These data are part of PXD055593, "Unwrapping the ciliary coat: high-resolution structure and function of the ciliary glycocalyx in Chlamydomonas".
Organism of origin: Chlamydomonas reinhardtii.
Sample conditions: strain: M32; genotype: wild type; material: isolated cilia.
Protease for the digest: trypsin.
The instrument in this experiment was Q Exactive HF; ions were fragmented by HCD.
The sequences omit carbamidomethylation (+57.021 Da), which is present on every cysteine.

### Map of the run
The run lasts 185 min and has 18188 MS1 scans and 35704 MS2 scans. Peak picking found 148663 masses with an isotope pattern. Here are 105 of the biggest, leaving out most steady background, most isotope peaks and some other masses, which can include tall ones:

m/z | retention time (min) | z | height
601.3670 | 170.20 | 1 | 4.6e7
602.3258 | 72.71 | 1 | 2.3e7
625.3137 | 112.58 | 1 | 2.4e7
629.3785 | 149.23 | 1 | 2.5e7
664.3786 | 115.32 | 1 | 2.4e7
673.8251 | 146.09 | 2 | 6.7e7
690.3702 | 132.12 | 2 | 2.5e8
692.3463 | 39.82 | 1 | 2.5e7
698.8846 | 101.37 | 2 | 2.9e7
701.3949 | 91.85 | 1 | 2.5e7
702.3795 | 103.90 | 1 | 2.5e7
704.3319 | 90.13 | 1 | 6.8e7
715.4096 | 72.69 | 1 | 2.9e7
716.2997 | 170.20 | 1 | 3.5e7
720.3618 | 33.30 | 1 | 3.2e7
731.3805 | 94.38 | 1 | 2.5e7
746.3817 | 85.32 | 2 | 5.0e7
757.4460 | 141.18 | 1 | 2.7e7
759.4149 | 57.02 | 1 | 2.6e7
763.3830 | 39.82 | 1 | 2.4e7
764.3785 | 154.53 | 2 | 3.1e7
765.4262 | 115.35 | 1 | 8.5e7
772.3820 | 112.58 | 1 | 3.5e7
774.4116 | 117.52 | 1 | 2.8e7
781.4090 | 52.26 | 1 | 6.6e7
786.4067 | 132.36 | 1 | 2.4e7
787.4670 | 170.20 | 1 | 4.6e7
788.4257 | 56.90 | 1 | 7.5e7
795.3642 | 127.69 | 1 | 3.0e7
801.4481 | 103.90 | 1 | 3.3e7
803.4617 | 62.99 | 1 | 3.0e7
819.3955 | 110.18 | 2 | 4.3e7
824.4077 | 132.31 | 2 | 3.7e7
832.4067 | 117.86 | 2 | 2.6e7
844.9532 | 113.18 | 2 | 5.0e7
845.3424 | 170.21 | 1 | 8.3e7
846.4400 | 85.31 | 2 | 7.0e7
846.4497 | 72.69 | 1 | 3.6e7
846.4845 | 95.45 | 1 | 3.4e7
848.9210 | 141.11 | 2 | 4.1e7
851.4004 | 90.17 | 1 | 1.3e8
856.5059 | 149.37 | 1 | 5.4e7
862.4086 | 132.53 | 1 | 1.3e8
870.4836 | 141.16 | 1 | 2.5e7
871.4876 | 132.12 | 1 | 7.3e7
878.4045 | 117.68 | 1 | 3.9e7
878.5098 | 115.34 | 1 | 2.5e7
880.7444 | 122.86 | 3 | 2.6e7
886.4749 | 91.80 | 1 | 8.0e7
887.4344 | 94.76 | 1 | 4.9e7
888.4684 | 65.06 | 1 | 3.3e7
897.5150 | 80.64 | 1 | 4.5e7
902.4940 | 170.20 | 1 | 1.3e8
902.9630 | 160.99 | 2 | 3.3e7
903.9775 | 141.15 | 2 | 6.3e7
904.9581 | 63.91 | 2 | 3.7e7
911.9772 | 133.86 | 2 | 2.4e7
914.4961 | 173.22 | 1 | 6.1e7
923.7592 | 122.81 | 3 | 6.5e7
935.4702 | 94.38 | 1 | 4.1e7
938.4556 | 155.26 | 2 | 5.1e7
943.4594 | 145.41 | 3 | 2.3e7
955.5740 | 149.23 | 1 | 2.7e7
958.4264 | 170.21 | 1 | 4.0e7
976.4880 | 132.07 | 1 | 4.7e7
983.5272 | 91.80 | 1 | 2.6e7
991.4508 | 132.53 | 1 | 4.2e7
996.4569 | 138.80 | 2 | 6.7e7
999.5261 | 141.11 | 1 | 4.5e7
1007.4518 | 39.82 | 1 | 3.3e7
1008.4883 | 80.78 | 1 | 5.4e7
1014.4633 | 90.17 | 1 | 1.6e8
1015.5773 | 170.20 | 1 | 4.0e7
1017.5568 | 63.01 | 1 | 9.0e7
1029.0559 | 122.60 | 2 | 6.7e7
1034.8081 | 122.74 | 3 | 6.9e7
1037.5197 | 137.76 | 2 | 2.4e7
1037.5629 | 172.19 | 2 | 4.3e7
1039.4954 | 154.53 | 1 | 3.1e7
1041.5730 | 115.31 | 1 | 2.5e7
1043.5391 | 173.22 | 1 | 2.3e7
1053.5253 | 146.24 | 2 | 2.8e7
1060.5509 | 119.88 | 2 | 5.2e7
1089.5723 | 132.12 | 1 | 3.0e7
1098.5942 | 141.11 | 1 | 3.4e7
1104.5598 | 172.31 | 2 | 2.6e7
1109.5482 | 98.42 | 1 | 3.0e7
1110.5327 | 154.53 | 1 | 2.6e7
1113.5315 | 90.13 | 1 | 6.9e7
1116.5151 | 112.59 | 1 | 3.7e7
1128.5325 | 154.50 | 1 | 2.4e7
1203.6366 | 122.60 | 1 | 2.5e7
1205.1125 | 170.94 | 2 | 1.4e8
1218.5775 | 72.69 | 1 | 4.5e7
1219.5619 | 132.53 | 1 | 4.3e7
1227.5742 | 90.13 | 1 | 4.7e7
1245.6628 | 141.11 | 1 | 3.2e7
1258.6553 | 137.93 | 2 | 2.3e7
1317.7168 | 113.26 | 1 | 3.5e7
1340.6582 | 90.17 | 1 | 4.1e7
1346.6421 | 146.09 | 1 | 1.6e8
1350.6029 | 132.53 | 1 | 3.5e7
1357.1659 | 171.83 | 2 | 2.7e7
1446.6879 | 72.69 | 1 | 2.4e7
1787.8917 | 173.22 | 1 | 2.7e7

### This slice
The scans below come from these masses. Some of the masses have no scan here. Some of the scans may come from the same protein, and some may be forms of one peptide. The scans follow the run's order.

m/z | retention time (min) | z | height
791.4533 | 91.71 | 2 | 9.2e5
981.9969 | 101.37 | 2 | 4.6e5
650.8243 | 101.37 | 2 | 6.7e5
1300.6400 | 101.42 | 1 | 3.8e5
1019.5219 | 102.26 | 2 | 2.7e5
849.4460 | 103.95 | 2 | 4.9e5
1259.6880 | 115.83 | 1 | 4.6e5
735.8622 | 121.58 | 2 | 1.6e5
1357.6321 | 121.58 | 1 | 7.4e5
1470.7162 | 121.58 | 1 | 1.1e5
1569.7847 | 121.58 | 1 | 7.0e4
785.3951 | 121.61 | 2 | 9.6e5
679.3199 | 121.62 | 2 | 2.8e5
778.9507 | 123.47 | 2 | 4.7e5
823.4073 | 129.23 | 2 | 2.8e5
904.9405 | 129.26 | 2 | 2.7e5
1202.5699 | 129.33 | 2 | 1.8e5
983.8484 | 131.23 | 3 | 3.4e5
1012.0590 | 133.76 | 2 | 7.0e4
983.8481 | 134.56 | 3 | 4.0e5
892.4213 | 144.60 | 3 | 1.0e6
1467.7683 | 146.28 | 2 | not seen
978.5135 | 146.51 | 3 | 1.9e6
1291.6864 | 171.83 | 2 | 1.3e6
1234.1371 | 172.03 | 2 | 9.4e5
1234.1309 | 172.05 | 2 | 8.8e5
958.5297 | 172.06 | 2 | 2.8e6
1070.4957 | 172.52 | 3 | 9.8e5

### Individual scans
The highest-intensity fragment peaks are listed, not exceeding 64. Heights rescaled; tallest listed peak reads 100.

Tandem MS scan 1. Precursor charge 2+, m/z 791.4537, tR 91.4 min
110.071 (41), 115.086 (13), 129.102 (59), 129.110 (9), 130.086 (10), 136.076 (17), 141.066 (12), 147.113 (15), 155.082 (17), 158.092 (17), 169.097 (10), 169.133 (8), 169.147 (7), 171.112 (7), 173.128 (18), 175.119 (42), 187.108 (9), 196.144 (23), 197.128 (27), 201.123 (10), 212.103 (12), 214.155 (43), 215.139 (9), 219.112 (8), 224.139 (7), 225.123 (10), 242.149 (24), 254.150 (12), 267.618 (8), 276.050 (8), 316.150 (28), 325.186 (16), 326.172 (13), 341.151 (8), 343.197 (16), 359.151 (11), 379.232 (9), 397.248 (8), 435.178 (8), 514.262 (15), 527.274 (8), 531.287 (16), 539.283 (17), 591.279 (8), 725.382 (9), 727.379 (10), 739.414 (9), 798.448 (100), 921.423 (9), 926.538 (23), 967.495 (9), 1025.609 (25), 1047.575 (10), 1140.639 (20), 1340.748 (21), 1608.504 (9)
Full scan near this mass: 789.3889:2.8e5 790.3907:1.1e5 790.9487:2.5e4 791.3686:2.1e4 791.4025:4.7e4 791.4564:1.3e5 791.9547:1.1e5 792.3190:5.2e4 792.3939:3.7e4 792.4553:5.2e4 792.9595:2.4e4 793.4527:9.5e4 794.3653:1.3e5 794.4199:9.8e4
Peak assignments: y8 798.45, a2 214.16, y1 175.12, internal-TVD 316.15, internal-LT-H2O 197.13, y10 1025.61, b2 242.15, y9 926.54, y13 1340.75, y11 1140.64, internal-TV-CO 173.13, b5-H2O 539.28, internal-PG 155.08, y1-NH3 158.09, y5 531.29, b3-H2O 325.19, b3 343.20, y5-NH3 514.26, b3-NH3 326.17, internal-TV 201.12, b2-NH3 225.12, internal-LT 215.14, b2-H2O 224.14, internal-GL 171.11
Possible identities: {"QLTVDVKPGLPTGTR": "99%"}

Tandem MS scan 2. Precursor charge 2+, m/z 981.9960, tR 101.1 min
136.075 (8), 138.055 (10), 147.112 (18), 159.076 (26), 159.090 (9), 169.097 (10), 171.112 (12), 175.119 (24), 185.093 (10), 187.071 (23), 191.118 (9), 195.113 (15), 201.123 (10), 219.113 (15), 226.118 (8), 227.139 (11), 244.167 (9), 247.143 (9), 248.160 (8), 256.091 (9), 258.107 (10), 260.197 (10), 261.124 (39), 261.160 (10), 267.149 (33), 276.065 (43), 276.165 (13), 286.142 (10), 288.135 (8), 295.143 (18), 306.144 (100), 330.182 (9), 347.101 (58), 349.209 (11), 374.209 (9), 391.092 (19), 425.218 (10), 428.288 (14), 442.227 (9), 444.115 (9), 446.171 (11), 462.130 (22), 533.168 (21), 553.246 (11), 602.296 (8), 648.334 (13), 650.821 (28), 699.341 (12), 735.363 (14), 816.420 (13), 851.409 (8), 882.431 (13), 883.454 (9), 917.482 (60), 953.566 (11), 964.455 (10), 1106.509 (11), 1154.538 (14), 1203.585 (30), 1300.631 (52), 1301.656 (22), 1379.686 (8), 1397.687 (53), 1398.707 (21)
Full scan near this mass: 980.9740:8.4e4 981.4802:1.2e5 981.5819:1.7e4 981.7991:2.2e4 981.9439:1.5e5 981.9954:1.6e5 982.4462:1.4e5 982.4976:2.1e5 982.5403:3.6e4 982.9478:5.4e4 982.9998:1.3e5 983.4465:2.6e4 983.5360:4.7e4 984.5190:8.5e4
Peak assignments: b3 306.14, y12 1397.69, y11 1300.63, y10 1203.59, y11^2 650.82, b2 159.08, y1 147.11, y12^2 699.34, y12-H2O 1379.69, y10^2 602.30, b3-H2O 288.14
Possible identities: {"SAFFLPPPTEQNEETKK": "90%"}

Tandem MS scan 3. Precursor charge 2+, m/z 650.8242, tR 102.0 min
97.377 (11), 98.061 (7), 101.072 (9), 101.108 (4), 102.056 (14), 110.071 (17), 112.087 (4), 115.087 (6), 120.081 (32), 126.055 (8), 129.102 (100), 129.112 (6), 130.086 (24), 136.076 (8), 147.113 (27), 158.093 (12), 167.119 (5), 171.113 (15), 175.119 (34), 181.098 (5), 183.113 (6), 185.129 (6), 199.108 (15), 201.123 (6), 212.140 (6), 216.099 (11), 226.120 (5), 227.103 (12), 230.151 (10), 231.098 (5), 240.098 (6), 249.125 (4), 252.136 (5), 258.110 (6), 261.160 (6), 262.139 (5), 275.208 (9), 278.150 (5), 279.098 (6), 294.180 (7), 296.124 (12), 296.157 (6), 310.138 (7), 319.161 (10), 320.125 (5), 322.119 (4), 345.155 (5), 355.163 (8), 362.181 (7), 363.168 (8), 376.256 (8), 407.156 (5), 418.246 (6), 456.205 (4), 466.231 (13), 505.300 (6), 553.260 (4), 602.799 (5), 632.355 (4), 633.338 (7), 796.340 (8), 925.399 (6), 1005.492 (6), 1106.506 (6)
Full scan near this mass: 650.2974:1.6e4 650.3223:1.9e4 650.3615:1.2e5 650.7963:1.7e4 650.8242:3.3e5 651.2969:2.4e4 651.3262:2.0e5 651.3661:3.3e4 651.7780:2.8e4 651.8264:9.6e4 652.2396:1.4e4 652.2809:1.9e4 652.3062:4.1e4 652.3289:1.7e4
Peak assignments: y1-H2O 129.10, y1 147.11, y1-NH3 130.09, imm E 102.06, imm Q 101.07, y2 275.21, b7 796.34, y3 376.26, y8 1005.49, b3 296.16, b8 925.40, y4 505.30, b3-H2O 278.15, a2 167.12, b5 553.26, imm K 101.11
Possible identities: {"PPTEQNEETKK": "98%"}

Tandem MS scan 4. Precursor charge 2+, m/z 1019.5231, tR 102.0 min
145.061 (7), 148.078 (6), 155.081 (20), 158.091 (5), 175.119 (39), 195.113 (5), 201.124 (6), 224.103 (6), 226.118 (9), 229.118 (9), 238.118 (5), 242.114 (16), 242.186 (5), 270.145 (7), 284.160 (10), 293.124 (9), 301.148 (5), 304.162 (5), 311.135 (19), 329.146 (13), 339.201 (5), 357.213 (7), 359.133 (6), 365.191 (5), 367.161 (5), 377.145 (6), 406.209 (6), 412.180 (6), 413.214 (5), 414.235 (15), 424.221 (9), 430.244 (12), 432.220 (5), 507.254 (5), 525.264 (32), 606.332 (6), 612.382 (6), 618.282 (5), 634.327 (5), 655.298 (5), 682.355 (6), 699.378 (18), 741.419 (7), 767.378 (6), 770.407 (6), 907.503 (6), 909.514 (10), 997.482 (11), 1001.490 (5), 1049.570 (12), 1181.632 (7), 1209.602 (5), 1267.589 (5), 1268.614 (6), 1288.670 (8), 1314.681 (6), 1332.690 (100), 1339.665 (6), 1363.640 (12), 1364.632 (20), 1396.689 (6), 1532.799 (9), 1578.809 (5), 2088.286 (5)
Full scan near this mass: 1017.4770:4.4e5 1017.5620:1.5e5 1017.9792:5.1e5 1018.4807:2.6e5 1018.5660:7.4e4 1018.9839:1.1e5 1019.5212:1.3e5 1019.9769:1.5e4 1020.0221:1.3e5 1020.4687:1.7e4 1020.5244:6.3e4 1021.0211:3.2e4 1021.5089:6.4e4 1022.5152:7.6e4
Peak assignments: y14-CH4SO 1332.69, y1 175.12, b6-H2O 525.26, b2 155.08, b4-H2O 311.14, y7 699.38, b3 242.11, b4 329.15, y11-CH4SO 1049.57, y4 430.24, y9 909.51, y16-CH4SO 1532.80, b5-H2O 424.22, internal-PAT 270.15, b3-H2O 224.10, b14 1339.67, y14 1396.69, y7-NH3 682.36, y4-NH3 413.21, y1-NH3 158.09, a4 301.15
Possible identities: {"PGSSLTVPGEGM[+15.9949]PLPATPSAR": "90%"}

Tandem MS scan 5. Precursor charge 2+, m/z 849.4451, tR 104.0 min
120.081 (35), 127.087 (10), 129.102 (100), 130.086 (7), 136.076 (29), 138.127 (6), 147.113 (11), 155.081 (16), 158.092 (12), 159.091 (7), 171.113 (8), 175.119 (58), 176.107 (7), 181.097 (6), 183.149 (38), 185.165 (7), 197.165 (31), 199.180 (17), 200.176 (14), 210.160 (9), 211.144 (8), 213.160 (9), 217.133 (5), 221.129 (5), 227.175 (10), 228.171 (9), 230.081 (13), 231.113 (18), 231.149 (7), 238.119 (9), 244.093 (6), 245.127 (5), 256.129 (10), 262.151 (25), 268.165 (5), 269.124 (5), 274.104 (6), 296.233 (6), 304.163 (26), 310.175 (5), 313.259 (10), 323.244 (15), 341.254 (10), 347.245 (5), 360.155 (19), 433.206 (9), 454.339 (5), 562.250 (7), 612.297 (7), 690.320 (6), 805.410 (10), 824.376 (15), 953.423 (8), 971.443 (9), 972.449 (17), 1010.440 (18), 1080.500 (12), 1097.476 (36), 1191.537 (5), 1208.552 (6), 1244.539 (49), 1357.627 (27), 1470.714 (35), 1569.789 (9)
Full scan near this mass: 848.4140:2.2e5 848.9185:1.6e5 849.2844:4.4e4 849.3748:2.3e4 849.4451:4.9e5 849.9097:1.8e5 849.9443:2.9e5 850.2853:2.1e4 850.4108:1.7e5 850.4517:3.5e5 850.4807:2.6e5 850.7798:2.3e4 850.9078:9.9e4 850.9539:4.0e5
Peak assignments: y1 175.12, y10 1244.54, y9 1097.48, y12 1470.71, imm F 120.08, imm Y 136.08, y11 1357.63, y2 304.16, y8 1010.44, internal-LL-CO 199.18, b3-H2O 323.24, y6 824.38, a2 200.18, y1-NH3 158.09, a3 313.26, internal-LL 227.18, b3 341.25, b2-H2O 210.16, internal-VL 213.16, y3 433.21, y13 1569.79, b2 228.17, b2-NH3 211.14, y7 953.42, y4 562.25, internal-VL-CO 185.17, internal-SGE 274.10, b4 454.34
Possible identities: {"KVLLFSGEYVEEER": "99%"}

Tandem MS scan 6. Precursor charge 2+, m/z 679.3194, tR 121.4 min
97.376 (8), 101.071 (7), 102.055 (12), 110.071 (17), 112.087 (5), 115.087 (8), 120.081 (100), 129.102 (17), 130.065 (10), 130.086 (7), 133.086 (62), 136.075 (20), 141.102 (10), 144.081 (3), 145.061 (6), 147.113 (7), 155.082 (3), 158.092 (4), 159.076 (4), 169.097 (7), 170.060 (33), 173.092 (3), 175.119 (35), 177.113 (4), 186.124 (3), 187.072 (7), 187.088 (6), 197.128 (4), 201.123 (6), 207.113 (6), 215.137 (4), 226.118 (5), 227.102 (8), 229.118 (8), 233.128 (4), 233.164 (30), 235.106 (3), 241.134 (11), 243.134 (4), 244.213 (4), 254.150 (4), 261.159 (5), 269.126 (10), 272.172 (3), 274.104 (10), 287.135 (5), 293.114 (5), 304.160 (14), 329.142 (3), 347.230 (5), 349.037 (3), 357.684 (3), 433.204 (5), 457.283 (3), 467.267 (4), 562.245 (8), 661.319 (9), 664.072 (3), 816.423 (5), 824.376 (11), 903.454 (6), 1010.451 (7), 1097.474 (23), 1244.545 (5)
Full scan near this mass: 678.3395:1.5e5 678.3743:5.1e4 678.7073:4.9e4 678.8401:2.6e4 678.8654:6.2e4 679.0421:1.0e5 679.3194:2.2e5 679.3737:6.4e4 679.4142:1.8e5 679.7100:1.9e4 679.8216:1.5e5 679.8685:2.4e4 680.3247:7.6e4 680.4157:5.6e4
Relative to scan 5, the neutral mass is about 340.25 Da lighter. Recurring here: scan 5's y1, y2, y3, y4, y6, y8, y9 and y10.
Peak assignments: imm F 120.08, y1 175.12, a2 233.16, y9 1097.47, imm Y 136.08, y2 304.16, imm E 102.06, y6 824.38, internal-SGE 274.10, y5 661.32, y4 562.25, internal-VE 229.12, y8 1010.45, internal-GE 187.07, internal-SG 145.06, internal-VE-CO 201.12, internal-FS-CO 207.11, imm R-NH3 112.09, b2 261.16, y3 433.20, internal-EY 293.11, y10 1244.55, y2-NH3 287.14, y1-NH3 158.09, internal-GE-CO 159.08, internal-FS 235.11
Possible identities: {"LFSGEYVEEER": "99%"}

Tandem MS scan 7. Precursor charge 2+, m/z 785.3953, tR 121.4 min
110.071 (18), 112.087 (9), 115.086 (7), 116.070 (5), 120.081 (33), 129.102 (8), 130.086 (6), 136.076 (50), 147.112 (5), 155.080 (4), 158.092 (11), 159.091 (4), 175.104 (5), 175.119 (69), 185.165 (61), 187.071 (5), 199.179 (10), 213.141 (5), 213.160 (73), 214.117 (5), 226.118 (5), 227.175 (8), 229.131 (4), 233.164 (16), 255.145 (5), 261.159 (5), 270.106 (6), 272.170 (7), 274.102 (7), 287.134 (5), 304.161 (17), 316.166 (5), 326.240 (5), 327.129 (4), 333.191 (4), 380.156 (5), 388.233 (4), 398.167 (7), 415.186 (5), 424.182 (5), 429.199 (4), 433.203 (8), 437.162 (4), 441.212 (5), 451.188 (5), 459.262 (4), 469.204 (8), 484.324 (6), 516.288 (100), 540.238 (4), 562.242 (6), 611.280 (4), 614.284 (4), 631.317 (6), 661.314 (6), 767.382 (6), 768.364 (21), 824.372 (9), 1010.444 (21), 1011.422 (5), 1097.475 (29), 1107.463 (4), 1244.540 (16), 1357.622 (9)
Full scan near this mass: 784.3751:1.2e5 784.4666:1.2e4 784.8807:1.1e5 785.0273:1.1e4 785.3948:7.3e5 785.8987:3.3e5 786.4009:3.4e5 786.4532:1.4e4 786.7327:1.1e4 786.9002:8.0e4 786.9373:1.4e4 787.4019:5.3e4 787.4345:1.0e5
Compared with scan 5, this peptide measures about 128.10 Da lighter. Shared peaks include that scan's y2, y3, y4, y6, y8, y9, y10 and y11. Moved by the same mass: scan 5's b3 to 213.16 (b2 here), b4 to 326.24 (b3 here).
Peak assignments: b2 213.16, y1 175.12, a2 185.17, imm Y 136.08, imm F 120.08, y9 1097.48, y8 1010.44, y2 304.16, y10 1244.54, internal-LF-CO 233.16, y1-NH3 158.09, internal-LL-CO 199.18, y11 1357.62, y6 824.37, imm R-NH3 112.09, y3 433.20, internal-LL 227.18, internal-SGE 274.10, y5 661.31, y4 562.24, b3 326.24, y2-NH3 287.13, internal-GE 187.07, internal-LF 261.16, internal-SGEY 437.16, y9-H2O^2 540.24
Possible identities: {"VLLFSGEYVEEER": "99%"}

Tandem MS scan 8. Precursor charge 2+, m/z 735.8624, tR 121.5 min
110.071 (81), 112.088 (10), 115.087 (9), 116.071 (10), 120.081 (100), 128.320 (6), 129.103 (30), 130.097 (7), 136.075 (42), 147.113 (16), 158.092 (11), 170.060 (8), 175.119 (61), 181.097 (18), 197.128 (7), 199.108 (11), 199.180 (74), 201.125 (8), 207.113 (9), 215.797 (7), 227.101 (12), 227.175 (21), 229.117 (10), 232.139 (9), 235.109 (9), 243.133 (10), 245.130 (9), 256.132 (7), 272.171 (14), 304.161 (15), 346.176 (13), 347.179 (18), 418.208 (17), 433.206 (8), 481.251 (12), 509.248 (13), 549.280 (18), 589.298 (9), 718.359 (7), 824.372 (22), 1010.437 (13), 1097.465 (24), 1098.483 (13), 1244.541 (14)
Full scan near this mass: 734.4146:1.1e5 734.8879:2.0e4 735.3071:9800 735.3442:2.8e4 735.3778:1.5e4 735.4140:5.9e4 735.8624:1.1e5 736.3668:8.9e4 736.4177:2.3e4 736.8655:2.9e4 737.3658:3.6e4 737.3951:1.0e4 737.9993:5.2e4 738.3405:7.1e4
Against scan 7, this peptide measures about 99.07 Da lighter. The two peak together, so the shorter may have broken off the longer in the ion source. Shared peaks include that scan's y1, y2, y3, y6, y8, y9 and y10. Moved by the same mass: that scan's b3 to 227.18 (b2 here).
Peak assignments: imm F 120.08, a2 199.18, y1 175.12, imm Y 136.08, y9 1097.47, y6 824.37, b2 227.18, y2 304.16, y10 1244.54, y8 1010.44, y1-NH3 158.09, internal-VE 229.12, imm R-NH3 112.09, internal-FS 235.11, internal-FS-CO 207.11, internal-VE-CO 201.13, y3 433.21
Possible identities: {"LLFSGEYVEEER": "99%"}

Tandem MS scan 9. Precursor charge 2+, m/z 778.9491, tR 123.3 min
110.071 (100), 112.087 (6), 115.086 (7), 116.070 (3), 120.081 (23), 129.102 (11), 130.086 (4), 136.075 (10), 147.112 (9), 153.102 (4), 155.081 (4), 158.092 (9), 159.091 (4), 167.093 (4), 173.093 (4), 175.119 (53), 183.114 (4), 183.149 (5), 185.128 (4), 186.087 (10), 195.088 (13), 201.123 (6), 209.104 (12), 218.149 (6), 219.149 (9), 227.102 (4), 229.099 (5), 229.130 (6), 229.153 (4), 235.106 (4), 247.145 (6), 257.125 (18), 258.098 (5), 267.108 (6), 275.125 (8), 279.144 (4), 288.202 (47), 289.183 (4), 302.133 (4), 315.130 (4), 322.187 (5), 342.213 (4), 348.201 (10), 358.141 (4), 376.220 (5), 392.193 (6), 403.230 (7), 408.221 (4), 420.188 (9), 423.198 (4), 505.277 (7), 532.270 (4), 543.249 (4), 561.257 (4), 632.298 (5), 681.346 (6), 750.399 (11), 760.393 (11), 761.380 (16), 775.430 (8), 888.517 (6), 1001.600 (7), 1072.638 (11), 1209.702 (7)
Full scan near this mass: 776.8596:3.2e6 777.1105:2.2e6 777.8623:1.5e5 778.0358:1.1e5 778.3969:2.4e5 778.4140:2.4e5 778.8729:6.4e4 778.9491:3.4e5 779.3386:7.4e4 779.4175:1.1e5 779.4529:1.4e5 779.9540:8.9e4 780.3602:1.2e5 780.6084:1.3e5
Peak assignments: imm H 110.07, y1 175.12, y2 288.20, internal-HA 209.10, y10 1072.64, b3 348.20, y1-NH3 158.09, internal-HH 275.13, y7 775.43, y9 1001.60, y3 403.23, y11 1209.70, y8 888.52, imm R-NH3 112.09, a2 183.15, internal-HAL 322.19, internal-AL 185.13
Possible identities: {"PLHHALIGTTLDIR": "99%"}

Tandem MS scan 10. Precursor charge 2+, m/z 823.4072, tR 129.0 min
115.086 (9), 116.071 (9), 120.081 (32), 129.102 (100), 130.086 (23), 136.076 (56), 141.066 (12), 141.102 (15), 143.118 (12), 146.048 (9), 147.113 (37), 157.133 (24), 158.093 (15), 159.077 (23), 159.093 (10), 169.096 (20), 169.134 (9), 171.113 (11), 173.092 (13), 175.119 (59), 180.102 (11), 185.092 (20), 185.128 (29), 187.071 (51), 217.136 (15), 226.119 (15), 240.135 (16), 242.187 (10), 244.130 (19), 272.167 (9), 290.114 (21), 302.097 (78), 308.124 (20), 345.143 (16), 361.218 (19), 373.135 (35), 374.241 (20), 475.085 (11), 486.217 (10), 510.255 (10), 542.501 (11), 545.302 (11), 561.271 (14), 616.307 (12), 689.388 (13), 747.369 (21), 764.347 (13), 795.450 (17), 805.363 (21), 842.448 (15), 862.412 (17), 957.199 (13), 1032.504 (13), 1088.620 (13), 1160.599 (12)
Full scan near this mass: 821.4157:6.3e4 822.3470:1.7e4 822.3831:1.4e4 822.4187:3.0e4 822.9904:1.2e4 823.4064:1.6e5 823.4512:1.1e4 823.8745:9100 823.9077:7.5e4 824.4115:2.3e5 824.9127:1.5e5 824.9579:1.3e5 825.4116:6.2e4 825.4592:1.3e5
Peak assignments: y1-H2O 129.10, b3 302.10, b2 187.07, y1 147.11, b4 373.14, a2 159.08, y1-NH3 130.09, y8 747.37, y4 374.24, a4 345.14, y9-H2O 842.45, y11 1032.50, y12 1160.60, y6 545.30, y2-H2O 242.19, b5 486.22
Possible identities: {"GEDALKDGISDGNGGLK": "99%"}

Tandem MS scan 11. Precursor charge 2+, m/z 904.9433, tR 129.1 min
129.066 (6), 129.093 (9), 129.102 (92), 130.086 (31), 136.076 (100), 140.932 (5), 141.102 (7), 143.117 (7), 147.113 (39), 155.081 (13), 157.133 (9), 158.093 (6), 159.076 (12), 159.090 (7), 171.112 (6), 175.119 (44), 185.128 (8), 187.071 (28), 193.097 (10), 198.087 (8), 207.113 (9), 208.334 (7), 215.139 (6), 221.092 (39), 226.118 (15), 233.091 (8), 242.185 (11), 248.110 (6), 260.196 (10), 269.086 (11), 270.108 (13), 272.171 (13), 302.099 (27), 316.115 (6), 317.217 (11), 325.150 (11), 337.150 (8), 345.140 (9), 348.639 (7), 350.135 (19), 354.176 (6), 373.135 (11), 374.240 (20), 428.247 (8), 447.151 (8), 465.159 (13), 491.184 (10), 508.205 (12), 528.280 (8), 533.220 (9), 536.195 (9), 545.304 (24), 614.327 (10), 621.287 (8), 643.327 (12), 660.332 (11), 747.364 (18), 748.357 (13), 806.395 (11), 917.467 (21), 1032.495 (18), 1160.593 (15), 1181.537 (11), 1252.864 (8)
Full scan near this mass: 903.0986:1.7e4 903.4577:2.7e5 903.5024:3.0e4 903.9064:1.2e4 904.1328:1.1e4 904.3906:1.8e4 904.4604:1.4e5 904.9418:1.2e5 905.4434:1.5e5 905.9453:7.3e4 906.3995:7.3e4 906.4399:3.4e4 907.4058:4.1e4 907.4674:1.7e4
Against scan 10, this peptide measures about 163.07 Da heavier. The peaks in common include that scan's y1, y4, y6, y8, y11 and y12. Shifted by that mass: that scan's b2 to 350.14 (b3 here), b3 to 465.16 (b4 here), b4 to 536.20 (b5 here).
Peak assignments: imm Y 136.08, y1-H2O 129.10, y1 147.11, b2 221.09, y1-NH3 130.09, internal-GE 187.07, internal-GED 302.10, y6 545.30, y10 917.47, y4 374.24, b3 350.14, y11 1032.50, y8 747.36, y12 1160.59, b4 465.16, a5 508.21, internal-GE-CO 159.08, internal-GEDA 373.14, y3 317.22, y7 660.33, y2-H2O 242.19, a2 193.10, y2 260.20, b5 536.20, internal-AL-CO 157.13, y6-NH3 528.28, b4-H2O 447.15, internal-AL 185.13, internal-DALK 428.25, internal-GI-CO 143.12, internal-EDA 316.12, internal-GI 171.11
Possible identities: {"YGEDALKDGISDGNGGLK": "99%"}

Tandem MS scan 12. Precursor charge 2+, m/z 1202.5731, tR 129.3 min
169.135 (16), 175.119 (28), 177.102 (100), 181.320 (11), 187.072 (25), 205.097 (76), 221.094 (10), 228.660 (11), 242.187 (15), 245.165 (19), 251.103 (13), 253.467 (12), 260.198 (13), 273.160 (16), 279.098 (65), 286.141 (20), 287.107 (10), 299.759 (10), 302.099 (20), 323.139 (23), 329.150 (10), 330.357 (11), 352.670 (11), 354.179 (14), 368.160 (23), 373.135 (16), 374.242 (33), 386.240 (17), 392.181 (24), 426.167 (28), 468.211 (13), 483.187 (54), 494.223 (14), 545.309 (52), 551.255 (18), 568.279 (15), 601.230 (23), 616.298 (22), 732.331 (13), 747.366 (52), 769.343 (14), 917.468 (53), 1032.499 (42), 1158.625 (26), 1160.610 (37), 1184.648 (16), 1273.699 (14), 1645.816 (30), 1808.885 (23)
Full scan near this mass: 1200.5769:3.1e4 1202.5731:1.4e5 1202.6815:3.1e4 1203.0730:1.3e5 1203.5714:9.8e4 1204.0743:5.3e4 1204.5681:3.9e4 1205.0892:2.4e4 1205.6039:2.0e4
Against scan 11, the neutral mass is about 595.26 Da heavier. The peaks in common include scan 11's y2, y4, y6, y8, y10, y11 and y12.
Peak assignments: a2 177.10, b2 205.10, internal-YD 279.10, b4 483.19, y10 917.47, y8 747.37, y6 545.31, y11 1032.50, y12 1160.61, y4 374.24, y17 1645.82, internal-FYD 426.17, internal-GE 187.07, internal-YDL 392.18, b3 368.16, y18 1808.89, internal-GED 302.10, internal-DGI 286.14, internal-GEDA 373.14, y2-H2O 242.19, y13 1273.70, internal-YD-CO 251.10, y2 260.20, internal-YG 221.09
Possible identities: {"GFYDLYGEDALKDGISDGNGGLK": "99%"}

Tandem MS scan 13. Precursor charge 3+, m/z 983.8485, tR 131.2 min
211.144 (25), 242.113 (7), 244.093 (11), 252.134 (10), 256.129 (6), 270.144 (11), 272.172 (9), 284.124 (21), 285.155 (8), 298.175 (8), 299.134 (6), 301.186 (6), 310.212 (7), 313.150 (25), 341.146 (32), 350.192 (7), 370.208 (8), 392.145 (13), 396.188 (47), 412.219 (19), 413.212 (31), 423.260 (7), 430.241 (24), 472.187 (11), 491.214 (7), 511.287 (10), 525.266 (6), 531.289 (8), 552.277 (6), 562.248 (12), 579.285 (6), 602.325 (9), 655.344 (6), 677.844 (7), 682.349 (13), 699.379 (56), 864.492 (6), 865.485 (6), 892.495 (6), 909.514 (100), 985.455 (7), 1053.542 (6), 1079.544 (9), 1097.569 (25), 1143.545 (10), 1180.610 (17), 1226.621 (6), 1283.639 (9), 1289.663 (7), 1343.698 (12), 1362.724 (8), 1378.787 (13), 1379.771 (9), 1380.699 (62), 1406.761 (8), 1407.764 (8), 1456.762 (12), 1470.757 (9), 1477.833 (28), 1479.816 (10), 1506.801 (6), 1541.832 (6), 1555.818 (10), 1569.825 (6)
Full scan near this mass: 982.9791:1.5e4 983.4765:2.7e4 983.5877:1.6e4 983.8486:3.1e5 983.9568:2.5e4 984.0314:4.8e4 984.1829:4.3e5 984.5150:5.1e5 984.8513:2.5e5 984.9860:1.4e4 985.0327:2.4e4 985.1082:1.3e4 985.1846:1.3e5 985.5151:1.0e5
Compared with scan 4, the neutral mass is about 911.49 Da heavier. Recurring here: scan 4's y4, y7 and y9.
Peak assignments: y9 909.51, y14 1380.70, y7 699.38, internal-PGEG 341.15, y4-NH3 413.21, y11 1097.57, internal-PI 211.14, y4 430.24, internal-PGE 284.12, y7-NH3 682.35, internal-PGEGM 472.19, internal-PAT 270.14, internal-GEG 244.09, internal-PAT-H2O 252.13, y13 1283.64, y6 602.33, b14 1470.76, b14-CH4SO isotope 1407.76, b14-CH4SO 1406.76, internal-PIS 298.18, y5 531.29, y7^2 350.19, internal-PGS 242.11, b3 310.21, a15 1541.83, internal-PSA 256.13, y9-NH3 892.50, b15 1569.83, y12 1226.62, internal-PATPSA 525.27, b8-CH4SO 864.49
Possible identities: {"VPISDIM[+15.9949]RPGSSLTVPGEGMPLPATPSAR": "90%"}

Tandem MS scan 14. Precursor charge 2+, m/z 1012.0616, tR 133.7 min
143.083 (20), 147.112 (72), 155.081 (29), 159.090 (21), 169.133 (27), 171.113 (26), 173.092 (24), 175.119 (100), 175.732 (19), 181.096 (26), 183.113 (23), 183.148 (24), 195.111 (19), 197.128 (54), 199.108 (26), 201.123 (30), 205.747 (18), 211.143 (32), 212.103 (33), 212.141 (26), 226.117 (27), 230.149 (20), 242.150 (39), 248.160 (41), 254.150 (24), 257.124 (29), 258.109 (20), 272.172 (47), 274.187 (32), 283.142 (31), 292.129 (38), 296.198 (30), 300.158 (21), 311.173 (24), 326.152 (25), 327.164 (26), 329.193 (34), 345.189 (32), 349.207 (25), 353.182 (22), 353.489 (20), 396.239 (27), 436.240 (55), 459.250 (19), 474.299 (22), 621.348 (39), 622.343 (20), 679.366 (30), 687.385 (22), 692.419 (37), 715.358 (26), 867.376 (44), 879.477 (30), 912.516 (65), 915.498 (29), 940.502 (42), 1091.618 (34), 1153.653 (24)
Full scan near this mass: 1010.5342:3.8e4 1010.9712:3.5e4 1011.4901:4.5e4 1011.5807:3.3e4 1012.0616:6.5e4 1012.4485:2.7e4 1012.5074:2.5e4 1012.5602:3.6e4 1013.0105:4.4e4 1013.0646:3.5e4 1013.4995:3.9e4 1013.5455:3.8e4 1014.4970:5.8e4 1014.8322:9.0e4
Peak assignments: y1 147.11, y4 436.24, y2 248.16, y11 1091.62, b3-H2O 345.19, y9 879.48, y7 679.37, y3 349.21, b2-NH3 183.11, internal-EAV 300.16, y6 622.34, y2-H2O 230.15
Possible identities: {"KAYQQLEAVLSLGSVSTTK": "90%"}

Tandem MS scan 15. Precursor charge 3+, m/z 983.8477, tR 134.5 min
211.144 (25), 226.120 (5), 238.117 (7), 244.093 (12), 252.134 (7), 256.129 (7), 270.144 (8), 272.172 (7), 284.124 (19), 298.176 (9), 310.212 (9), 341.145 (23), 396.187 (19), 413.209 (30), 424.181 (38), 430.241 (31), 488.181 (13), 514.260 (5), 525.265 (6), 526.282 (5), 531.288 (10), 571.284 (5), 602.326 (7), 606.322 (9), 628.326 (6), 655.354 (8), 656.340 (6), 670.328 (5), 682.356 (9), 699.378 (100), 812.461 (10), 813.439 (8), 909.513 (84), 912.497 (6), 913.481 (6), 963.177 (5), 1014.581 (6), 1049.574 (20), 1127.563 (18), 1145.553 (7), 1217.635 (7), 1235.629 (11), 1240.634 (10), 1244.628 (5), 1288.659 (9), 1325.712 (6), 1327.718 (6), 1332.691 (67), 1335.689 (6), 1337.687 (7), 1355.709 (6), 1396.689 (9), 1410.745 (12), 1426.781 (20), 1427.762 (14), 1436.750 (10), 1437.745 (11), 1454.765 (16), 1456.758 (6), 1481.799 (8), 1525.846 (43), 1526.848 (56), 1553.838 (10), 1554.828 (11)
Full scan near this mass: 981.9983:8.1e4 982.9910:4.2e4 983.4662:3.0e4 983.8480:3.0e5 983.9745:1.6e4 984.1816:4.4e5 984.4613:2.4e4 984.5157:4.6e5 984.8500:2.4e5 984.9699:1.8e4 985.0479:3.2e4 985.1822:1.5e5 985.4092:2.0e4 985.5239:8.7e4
Same precursor as scan 13, but 3 min later. A modification may sit on another residue here, which would move the fragments between the two sites. The peaks in common include scan 13's b3, y4, y5, y6, y7 and y9.
Peak assignments: y7 699.38, y9 909.51, y14-CH4SO 1332.69, a15 isotope 1526.85, a15 1525.85, y4 430.24, y4-NH3 413.21, internal-PGEG 341.15, y11-CH4SO 1049.57, a14 1426.78, internal-PGE 284.12, b14 1454.77, internal-PGEGM[+15.9949] 488.18, internal-GEG 244.09, b15 isotope 1554.83, b14-NH3 1437.75, b12 1240.63, b14-H2O 1436.75, y8 812.46, y5 531.29, b15 1553.84, b3 310.21, y7-NH3 682.36, y14 1396.69, internal-PIS 298.18, internal-PAT 270.14, internal-PSA 256.13, internal-PAT-H2O 252.13, y6 602.33, internal-PSA-H2O 238.12, internal-PATPSA 525.27, b8 912.50, y5-NH3 514.26
Possible identities: {"VPISDIMRPGSSLTVPGEGM[+15.9949]PLPATPSAR": "90%"}

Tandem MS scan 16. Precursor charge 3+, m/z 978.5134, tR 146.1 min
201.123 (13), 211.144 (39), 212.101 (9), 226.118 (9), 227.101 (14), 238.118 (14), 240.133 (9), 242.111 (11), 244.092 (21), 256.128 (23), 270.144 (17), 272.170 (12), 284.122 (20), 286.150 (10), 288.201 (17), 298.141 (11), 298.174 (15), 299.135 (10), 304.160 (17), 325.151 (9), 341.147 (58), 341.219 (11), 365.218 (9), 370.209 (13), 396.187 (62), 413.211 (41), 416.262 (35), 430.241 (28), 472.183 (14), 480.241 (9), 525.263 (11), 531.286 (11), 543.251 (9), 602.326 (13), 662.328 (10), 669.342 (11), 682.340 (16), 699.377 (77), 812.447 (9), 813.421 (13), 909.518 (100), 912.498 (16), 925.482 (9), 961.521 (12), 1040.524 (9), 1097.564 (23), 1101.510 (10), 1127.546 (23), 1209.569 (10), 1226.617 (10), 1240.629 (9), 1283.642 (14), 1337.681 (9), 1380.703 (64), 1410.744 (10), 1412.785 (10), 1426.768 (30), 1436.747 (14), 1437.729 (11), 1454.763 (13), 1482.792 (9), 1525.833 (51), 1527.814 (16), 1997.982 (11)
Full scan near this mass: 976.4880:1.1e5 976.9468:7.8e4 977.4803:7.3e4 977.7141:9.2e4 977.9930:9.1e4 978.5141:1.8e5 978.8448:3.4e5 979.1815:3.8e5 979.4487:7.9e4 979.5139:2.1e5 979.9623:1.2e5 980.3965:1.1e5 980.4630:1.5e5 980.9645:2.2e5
Relative to scan 15, this peptide measures about 16.00 Da lighter. The peaks in common include scan 15's b12, b14, y4, y5, y6, y7, y8 and y9. Shifted by that mass: scan 15's y14 to 1380.70.
Peak assignments: y9 909.52, y7 699.38, y14 1380.70, internal-PGEG 341.15, y4-NH3 413.21, a14 1426.77, y4 430.24, internal-PSA 256.13, y11 1097.56, internal-GEG 244.09, internal-PGE 284.12, internal-PAT 270.14, y7-NH3 682.34, b8 912.50, internal-PIS 298.17, internal-PSA-H2O 238.12, y13 1283.64, b14-H2O 1436.75, internal-PGEGM 472.18, y6 602.33, b14 1454.76, y5 531.29, b14-NH3 1437.73, internal-PGS 242.11, internal-PATPSA 525.26, y12 1226.62, y19-H2O^2 925.48, b12 1240.63, y8 812.45
Possible identities: {"VPISDIMRPGSSLTVPGEGMPLPATPSAR": "90%"}

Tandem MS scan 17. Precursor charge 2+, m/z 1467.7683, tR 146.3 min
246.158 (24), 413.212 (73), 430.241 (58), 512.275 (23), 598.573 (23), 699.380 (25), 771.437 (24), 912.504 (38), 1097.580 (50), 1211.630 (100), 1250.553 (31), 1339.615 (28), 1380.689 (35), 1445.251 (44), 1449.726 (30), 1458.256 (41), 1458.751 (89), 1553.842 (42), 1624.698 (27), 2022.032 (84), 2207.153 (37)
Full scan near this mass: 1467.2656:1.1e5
Peak assignments: y24^2 1211.63, precursor-NH3^2 1458.75, y21 2022.03, y4-NH3 413.21, y4 430.24, y11 1097.58, b15 1553.84, precursor-H2O^2 1458.26, b8 912.50, y14 1380.69, y7 699.38, y2 246.16, b5 512.28
Possible identities: {"VPISDIMRPGSSLTVPGEGMPLPATPSAR with an M+1 precursor": "90%"}

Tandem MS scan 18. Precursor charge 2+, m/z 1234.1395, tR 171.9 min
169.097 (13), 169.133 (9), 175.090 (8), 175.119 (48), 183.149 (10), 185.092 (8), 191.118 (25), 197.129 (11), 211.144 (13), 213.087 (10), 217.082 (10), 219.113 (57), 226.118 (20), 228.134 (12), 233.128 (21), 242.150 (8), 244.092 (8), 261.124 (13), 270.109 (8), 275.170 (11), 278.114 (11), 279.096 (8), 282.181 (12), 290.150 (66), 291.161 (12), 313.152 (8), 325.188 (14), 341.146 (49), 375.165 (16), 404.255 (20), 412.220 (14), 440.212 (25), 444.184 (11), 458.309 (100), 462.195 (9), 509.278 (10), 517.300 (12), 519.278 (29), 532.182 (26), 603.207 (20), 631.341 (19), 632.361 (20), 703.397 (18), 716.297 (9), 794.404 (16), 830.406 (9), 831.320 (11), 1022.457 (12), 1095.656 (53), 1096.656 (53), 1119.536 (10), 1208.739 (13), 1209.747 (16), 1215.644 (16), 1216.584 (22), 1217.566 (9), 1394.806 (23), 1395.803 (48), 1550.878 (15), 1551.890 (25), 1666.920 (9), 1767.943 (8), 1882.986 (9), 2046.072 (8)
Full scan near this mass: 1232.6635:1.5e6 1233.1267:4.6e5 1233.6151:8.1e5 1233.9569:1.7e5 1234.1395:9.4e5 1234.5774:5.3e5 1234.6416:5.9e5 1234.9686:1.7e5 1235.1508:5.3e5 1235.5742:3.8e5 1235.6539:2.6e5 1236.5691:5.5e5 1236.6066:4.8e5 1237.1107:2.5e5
Peak assignments: y4 458.31, b3 290.15, b2 219.11, y10 isotope 1096.66, y10 1095.66, y1 175.12, y13 isotope 1395.80, a2 191.12, y15 isotope 1551.89, y13 1394.81, y11 isotope 1209.75, y15 1550.88, y11 1208.74, internal-IPA 282.18
Possible identities: {"AFAMYDTDGVGEIPALQLDGLLR with an M+2 precursor": "90%"}

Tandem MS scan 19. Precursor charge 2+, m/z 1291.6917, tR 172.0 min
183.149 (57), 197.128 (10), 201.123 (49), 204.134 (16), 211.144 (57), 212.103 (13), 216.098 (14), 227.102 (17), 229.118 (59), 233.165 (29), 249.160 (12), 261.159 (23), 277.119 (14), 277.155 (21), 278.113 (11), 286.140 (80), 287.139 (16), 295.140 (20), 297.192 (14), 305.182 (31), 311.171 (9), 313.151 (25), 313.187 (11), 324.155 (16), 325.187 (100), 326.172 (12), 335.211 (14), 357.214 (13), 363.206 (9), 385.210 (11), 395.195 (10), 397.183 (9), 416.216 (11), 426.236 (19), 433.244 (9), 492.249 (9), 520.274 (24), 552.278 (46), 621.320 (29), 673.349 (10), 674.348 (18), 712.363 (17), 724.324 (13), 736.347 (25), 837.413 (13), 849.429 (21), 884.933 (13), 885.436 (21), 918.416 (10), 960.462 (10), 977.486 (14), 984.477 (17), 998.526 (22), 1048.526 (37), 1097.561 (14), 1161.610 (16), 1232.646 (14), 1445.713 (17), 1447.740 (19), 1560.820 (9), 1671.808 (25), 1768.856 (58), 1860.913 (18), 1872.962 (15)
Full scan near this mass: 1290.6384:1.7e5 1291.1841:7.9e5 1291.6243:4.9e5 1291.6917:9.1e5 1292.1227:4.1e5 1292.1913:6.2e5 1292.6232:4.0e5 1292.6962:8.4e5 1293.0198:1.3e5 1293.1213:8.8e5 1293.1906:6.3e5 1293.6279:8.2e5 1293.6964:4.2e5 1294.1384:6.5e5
Peak assignments: internal-PLN 325.19, b3 286.14, b2 229.12, a2 201.12, y10 1048.53, y3 305.18, y6 621.32, y7 736.35, internal-PSQ 313.15, y5 520.27, y8 849.43, internal-PSQ-H2O 295.14, internal-PSQL 426.24, y14 1447.74, y11 1161.61, y2 204.13, y18 1872.96, y12 1232.65, y9 977.49, a4 357.21, internal-QAI 313.19, y4-NH3 416.22, b4 385.21, y9-NH3 960.46, y4 433.24, y15 1560.82
Possible identities: {"DLGVPLNPSQLSQAIAQLDTSQTGK with an M+1 precursor": "95%"}

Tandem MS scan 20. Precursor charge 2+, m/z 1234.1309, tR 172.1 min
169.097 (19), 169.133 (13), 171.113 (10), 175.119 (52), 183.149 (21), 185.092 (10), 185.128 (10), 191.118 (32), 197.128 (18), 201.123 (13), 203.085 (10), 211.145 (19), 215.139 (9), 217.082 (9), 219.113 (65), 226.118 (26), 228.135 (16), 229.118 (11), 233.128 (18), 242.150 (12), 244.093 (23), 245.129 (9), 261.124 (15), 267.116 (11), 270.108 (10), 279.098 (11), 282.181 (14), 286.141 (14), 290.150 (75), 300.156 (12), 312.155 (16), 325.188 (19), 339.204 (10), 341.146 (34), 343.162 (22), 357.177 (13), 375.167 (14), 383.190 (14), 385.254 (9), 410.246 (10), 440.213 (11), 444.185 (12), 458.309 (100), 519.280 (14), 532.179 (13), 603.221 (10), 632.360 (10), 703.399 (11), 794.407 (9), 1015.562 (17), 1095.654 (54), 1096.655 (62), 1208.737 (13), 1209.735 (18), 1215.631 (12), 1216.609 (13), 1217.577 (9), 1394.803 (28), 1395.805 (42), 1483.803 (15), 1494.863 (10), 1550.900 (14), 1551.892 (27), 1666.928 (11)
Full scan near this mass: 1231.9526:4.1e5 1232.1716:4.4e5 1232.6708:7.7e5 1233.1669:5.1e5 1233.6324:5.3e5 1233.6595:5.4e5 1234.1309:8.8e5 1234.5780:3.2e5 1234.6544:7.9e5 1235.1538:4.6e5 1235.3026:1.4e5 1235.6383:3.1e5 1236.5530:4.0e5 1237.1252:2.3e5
Peak assignments: y4 458.31, b3 290.15, b2 219.11, y10 isotope 1096.66, y10 1095.65, y1 175.12, y13 isotope 1395.81, a2 191.12, y13 1394.80, y15 isotope 1551.89, internal-GVGE 343.16, y11 isotope 1209.74, internal-IPA 282.18, y15 1550.90, internal-VGE 286.14, internal-QLD 357.18, y11 1208.74, internal-GEI 300.16
Possible identities: {"AFAMYDTDGVGEIPALQLDGLLR with an M+2 precursor": "90%"}

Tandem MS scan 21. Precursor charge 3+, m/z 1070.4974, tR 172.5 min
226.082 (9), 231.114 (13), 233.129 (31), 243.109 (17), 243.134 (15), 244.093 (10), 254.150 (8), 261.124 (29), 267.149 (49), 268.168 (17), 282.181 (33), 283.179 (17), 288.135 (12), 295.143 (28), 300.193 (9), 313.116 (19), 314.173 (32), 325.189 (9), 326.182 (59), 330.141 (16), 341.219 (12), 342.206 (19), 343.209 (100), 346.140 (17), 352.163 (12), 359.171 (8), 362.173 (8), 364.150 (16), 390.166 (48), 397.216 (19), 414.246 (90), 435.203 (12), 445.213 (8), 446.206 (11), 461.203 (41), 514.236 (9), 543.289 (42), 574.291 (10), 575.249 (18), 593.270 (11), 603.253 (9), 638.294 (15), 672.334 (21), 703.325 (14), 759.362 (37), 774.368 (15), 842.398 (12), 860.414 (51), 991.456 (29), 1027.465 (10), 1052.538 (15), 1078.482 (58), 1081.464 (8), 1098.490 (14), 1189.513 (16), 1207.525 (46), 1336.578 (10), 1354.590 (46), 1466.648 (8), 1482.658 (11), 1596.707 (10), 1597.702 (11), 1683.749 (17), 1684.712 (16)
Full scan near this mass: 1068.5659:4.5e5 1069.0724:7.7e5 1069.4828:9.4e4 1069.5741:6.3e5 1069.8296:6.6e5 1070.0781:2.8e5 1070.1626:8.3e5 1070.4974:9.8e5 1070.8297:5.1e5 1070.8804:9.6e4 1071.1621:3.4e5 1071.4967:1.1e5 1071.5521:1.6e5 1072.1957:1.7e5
Peak assignments: y3 343.21, y4 414.25, y3-NH3 326.18, y10 1078.48, y8 860.41, a2 267.15, internal-PYE 390.17, y12 1354.59, y11 1207.53, y5 543.29, internal-PYEA 461.20, y7 759.36, internal-EAL 314.17, internal-PY-CO 233.13, y9 991.46, internal-PY 261.12, b2 295.14, y6 672.33, y4-NH3 397.22, internal-NQ 243.11, internal-YEA-H2O 346.14, y15 1683.75, internal-SNQ 330.14, internal-YEA 364.15, y11-H2O 1189.51, internal-LE 243.13, b6 638.29, b10 1098.49, b4-H2O 435.20, b3 352.16, y8-H2O 842.40, internal-ANPY 446.21, y13 1482.66, y14 isotope 1597.70, b9 1027.47, y14 1596.71, internal-PYEAL 574.29, y12-H2O 1336.58, b10-NH3 1081.46
Possible identities: {"FFGTANPYEALEALSNQFESMTSEEAPAR with an M+2 precursor": "85%", "FFGTANPYEALEALSN[+0.9840]QFESMTSEEAPAR with an M+1 precursor": "10%"}
The 1 Da shift has two readings: isotope or deamidation.

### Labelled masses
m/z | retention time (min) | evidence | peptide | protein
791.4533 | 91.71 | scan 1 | QLTVDVKPGLPTGTR | Uncharacterized protein (A8IKR9)
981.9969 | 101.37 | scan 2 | SAFFLPPPTEQNEETKK | Uncharacterized protein (A8IKR9)
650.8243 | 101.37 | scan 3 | PPTEQNEETKK | Uncharacterized protein (A8IKR9)
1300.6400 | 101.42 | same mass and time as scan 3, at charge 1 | PPTEQNEETKK | Uncharacterized protein (A8IKR9)
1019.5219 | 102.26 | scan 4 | PGSSLTVPGEGM[+15.9949]PLPATPSAR | Uncharacterized protein (A8IKR9)
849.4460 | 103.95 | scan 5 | KVLLFSGEYVEEER | Uncharacterized protein (A8IKR9)
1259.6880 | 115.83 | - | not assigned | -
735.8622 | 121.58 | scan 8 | LLFSGEYVEEER | Uncharacterized protein (A8IKR9)
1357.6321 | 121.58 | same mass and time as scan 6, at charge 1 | LFSGEYVEEER | Uncharacterized protein (A8IKR9)
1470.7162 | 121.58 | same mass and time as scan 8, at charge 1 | LLFSGEYVEEER | Uncharacterized protein (A8IKR9)
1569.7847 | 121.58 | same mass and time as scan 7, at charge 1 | VLLFSGEYVEEER | Uncharacterized protein (A8IKR9)
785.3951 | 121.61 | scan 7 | VLLFSGEYVEEER | Uncharacterized protein (A8IKR9)
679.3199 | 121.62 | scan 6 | LFSGEYVEEER | Uncharacterized protein (A8IKR9)
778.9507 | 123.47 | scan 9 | PLHHALIGTTLDIR | Uncharacterized protein (A8IKR9)
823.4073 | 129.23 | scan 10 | GEDALKDGISDGNGGLK | Uncharacterized protein (A8IKR9)
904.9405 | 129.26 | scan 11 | YGEDALKDGISDGNGGLK | Uncharacterized protein (A8IKR9)
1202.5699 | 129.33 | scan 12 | GFYDLYGEDALKDGISDGNGGLK | Uncharacterized protein (A8IKR9)
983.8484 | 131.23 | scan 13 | VPISDIM[+15.9949]RPGSSLTVPGEGMPLPATPSAR | Uncharacterized protein (A8IKR9)
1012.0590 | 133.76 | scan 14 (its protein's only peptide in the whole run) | KAYQQLEAVLSLGSVSTTK | EF-hand domain-containing protein (A0A2K3D2Q7) (rests on one peptide)
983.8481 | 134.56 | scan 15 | VPISDIMRPGSSLTVPGEGM[+15.9949]PLPATPSAR | Uncharacterized protein (A8IKR9)
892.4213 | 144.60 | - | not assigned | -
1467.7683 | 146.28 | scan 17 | VPISDIMRPGSSLTVPGEGMPLPATPSAR with an M+1 precursor | Uncharacterized protein (A8IKR9)
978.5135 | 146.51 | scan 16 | VPISDIMRPGSSLTVPGEGMPLPATPSAR | Uncharacterized protein (A8IKR9)
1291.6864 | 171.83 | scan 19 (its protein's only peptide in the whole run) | DLGVPLNPSQLSQAIAQLDTSQTGK with an M+1 precursor | EF-hand domain-containing protein (A0A2K3D2Q7) (rests on one peptide)
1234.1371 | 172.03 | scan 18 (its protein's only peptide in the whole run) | AFAMYDTDGVGEIPALQLDGLLR with an M+2 precursor | EF-hand domain-containing protein (A0A2K3D2Q7) (rests on one peptide)
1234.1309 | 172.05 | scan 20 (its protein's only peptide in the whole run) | AFAMYDTDGVGEIPALQLDGLLR with an M+2 precursor | EF-hand domain-containing protein (A0A2K3D2Q7) (rests on one peptide)
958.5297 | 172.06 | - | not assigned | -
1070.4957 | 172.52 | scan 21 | FFGTANPYEALEALSNQFESMTSEEAPAR with an M+2 precursor | Uncharacterized protein (A8IKR9)

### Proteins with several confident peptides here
- Scans 1, 2, 3, 4, 5, 6, 7, 8, 9, 10, 11, 12, 13, 15, 16, 17 and 21: 14 peptides of Uncharacterized protein (CHLRE_12g511050v5, A8IKR9). These scans cover residues 64-86, 105-133, 161-189, 233-246, 255-283 and 308-324 of its 346 residues.
- Scans 14, 18, 19 and 20: 3 peptides of EF-hand domain-containing protein (CHLRE_12g509350v5, A0A2K3D2Q7). These scans cover residues 217-235 and 307-354 of its 366 residues.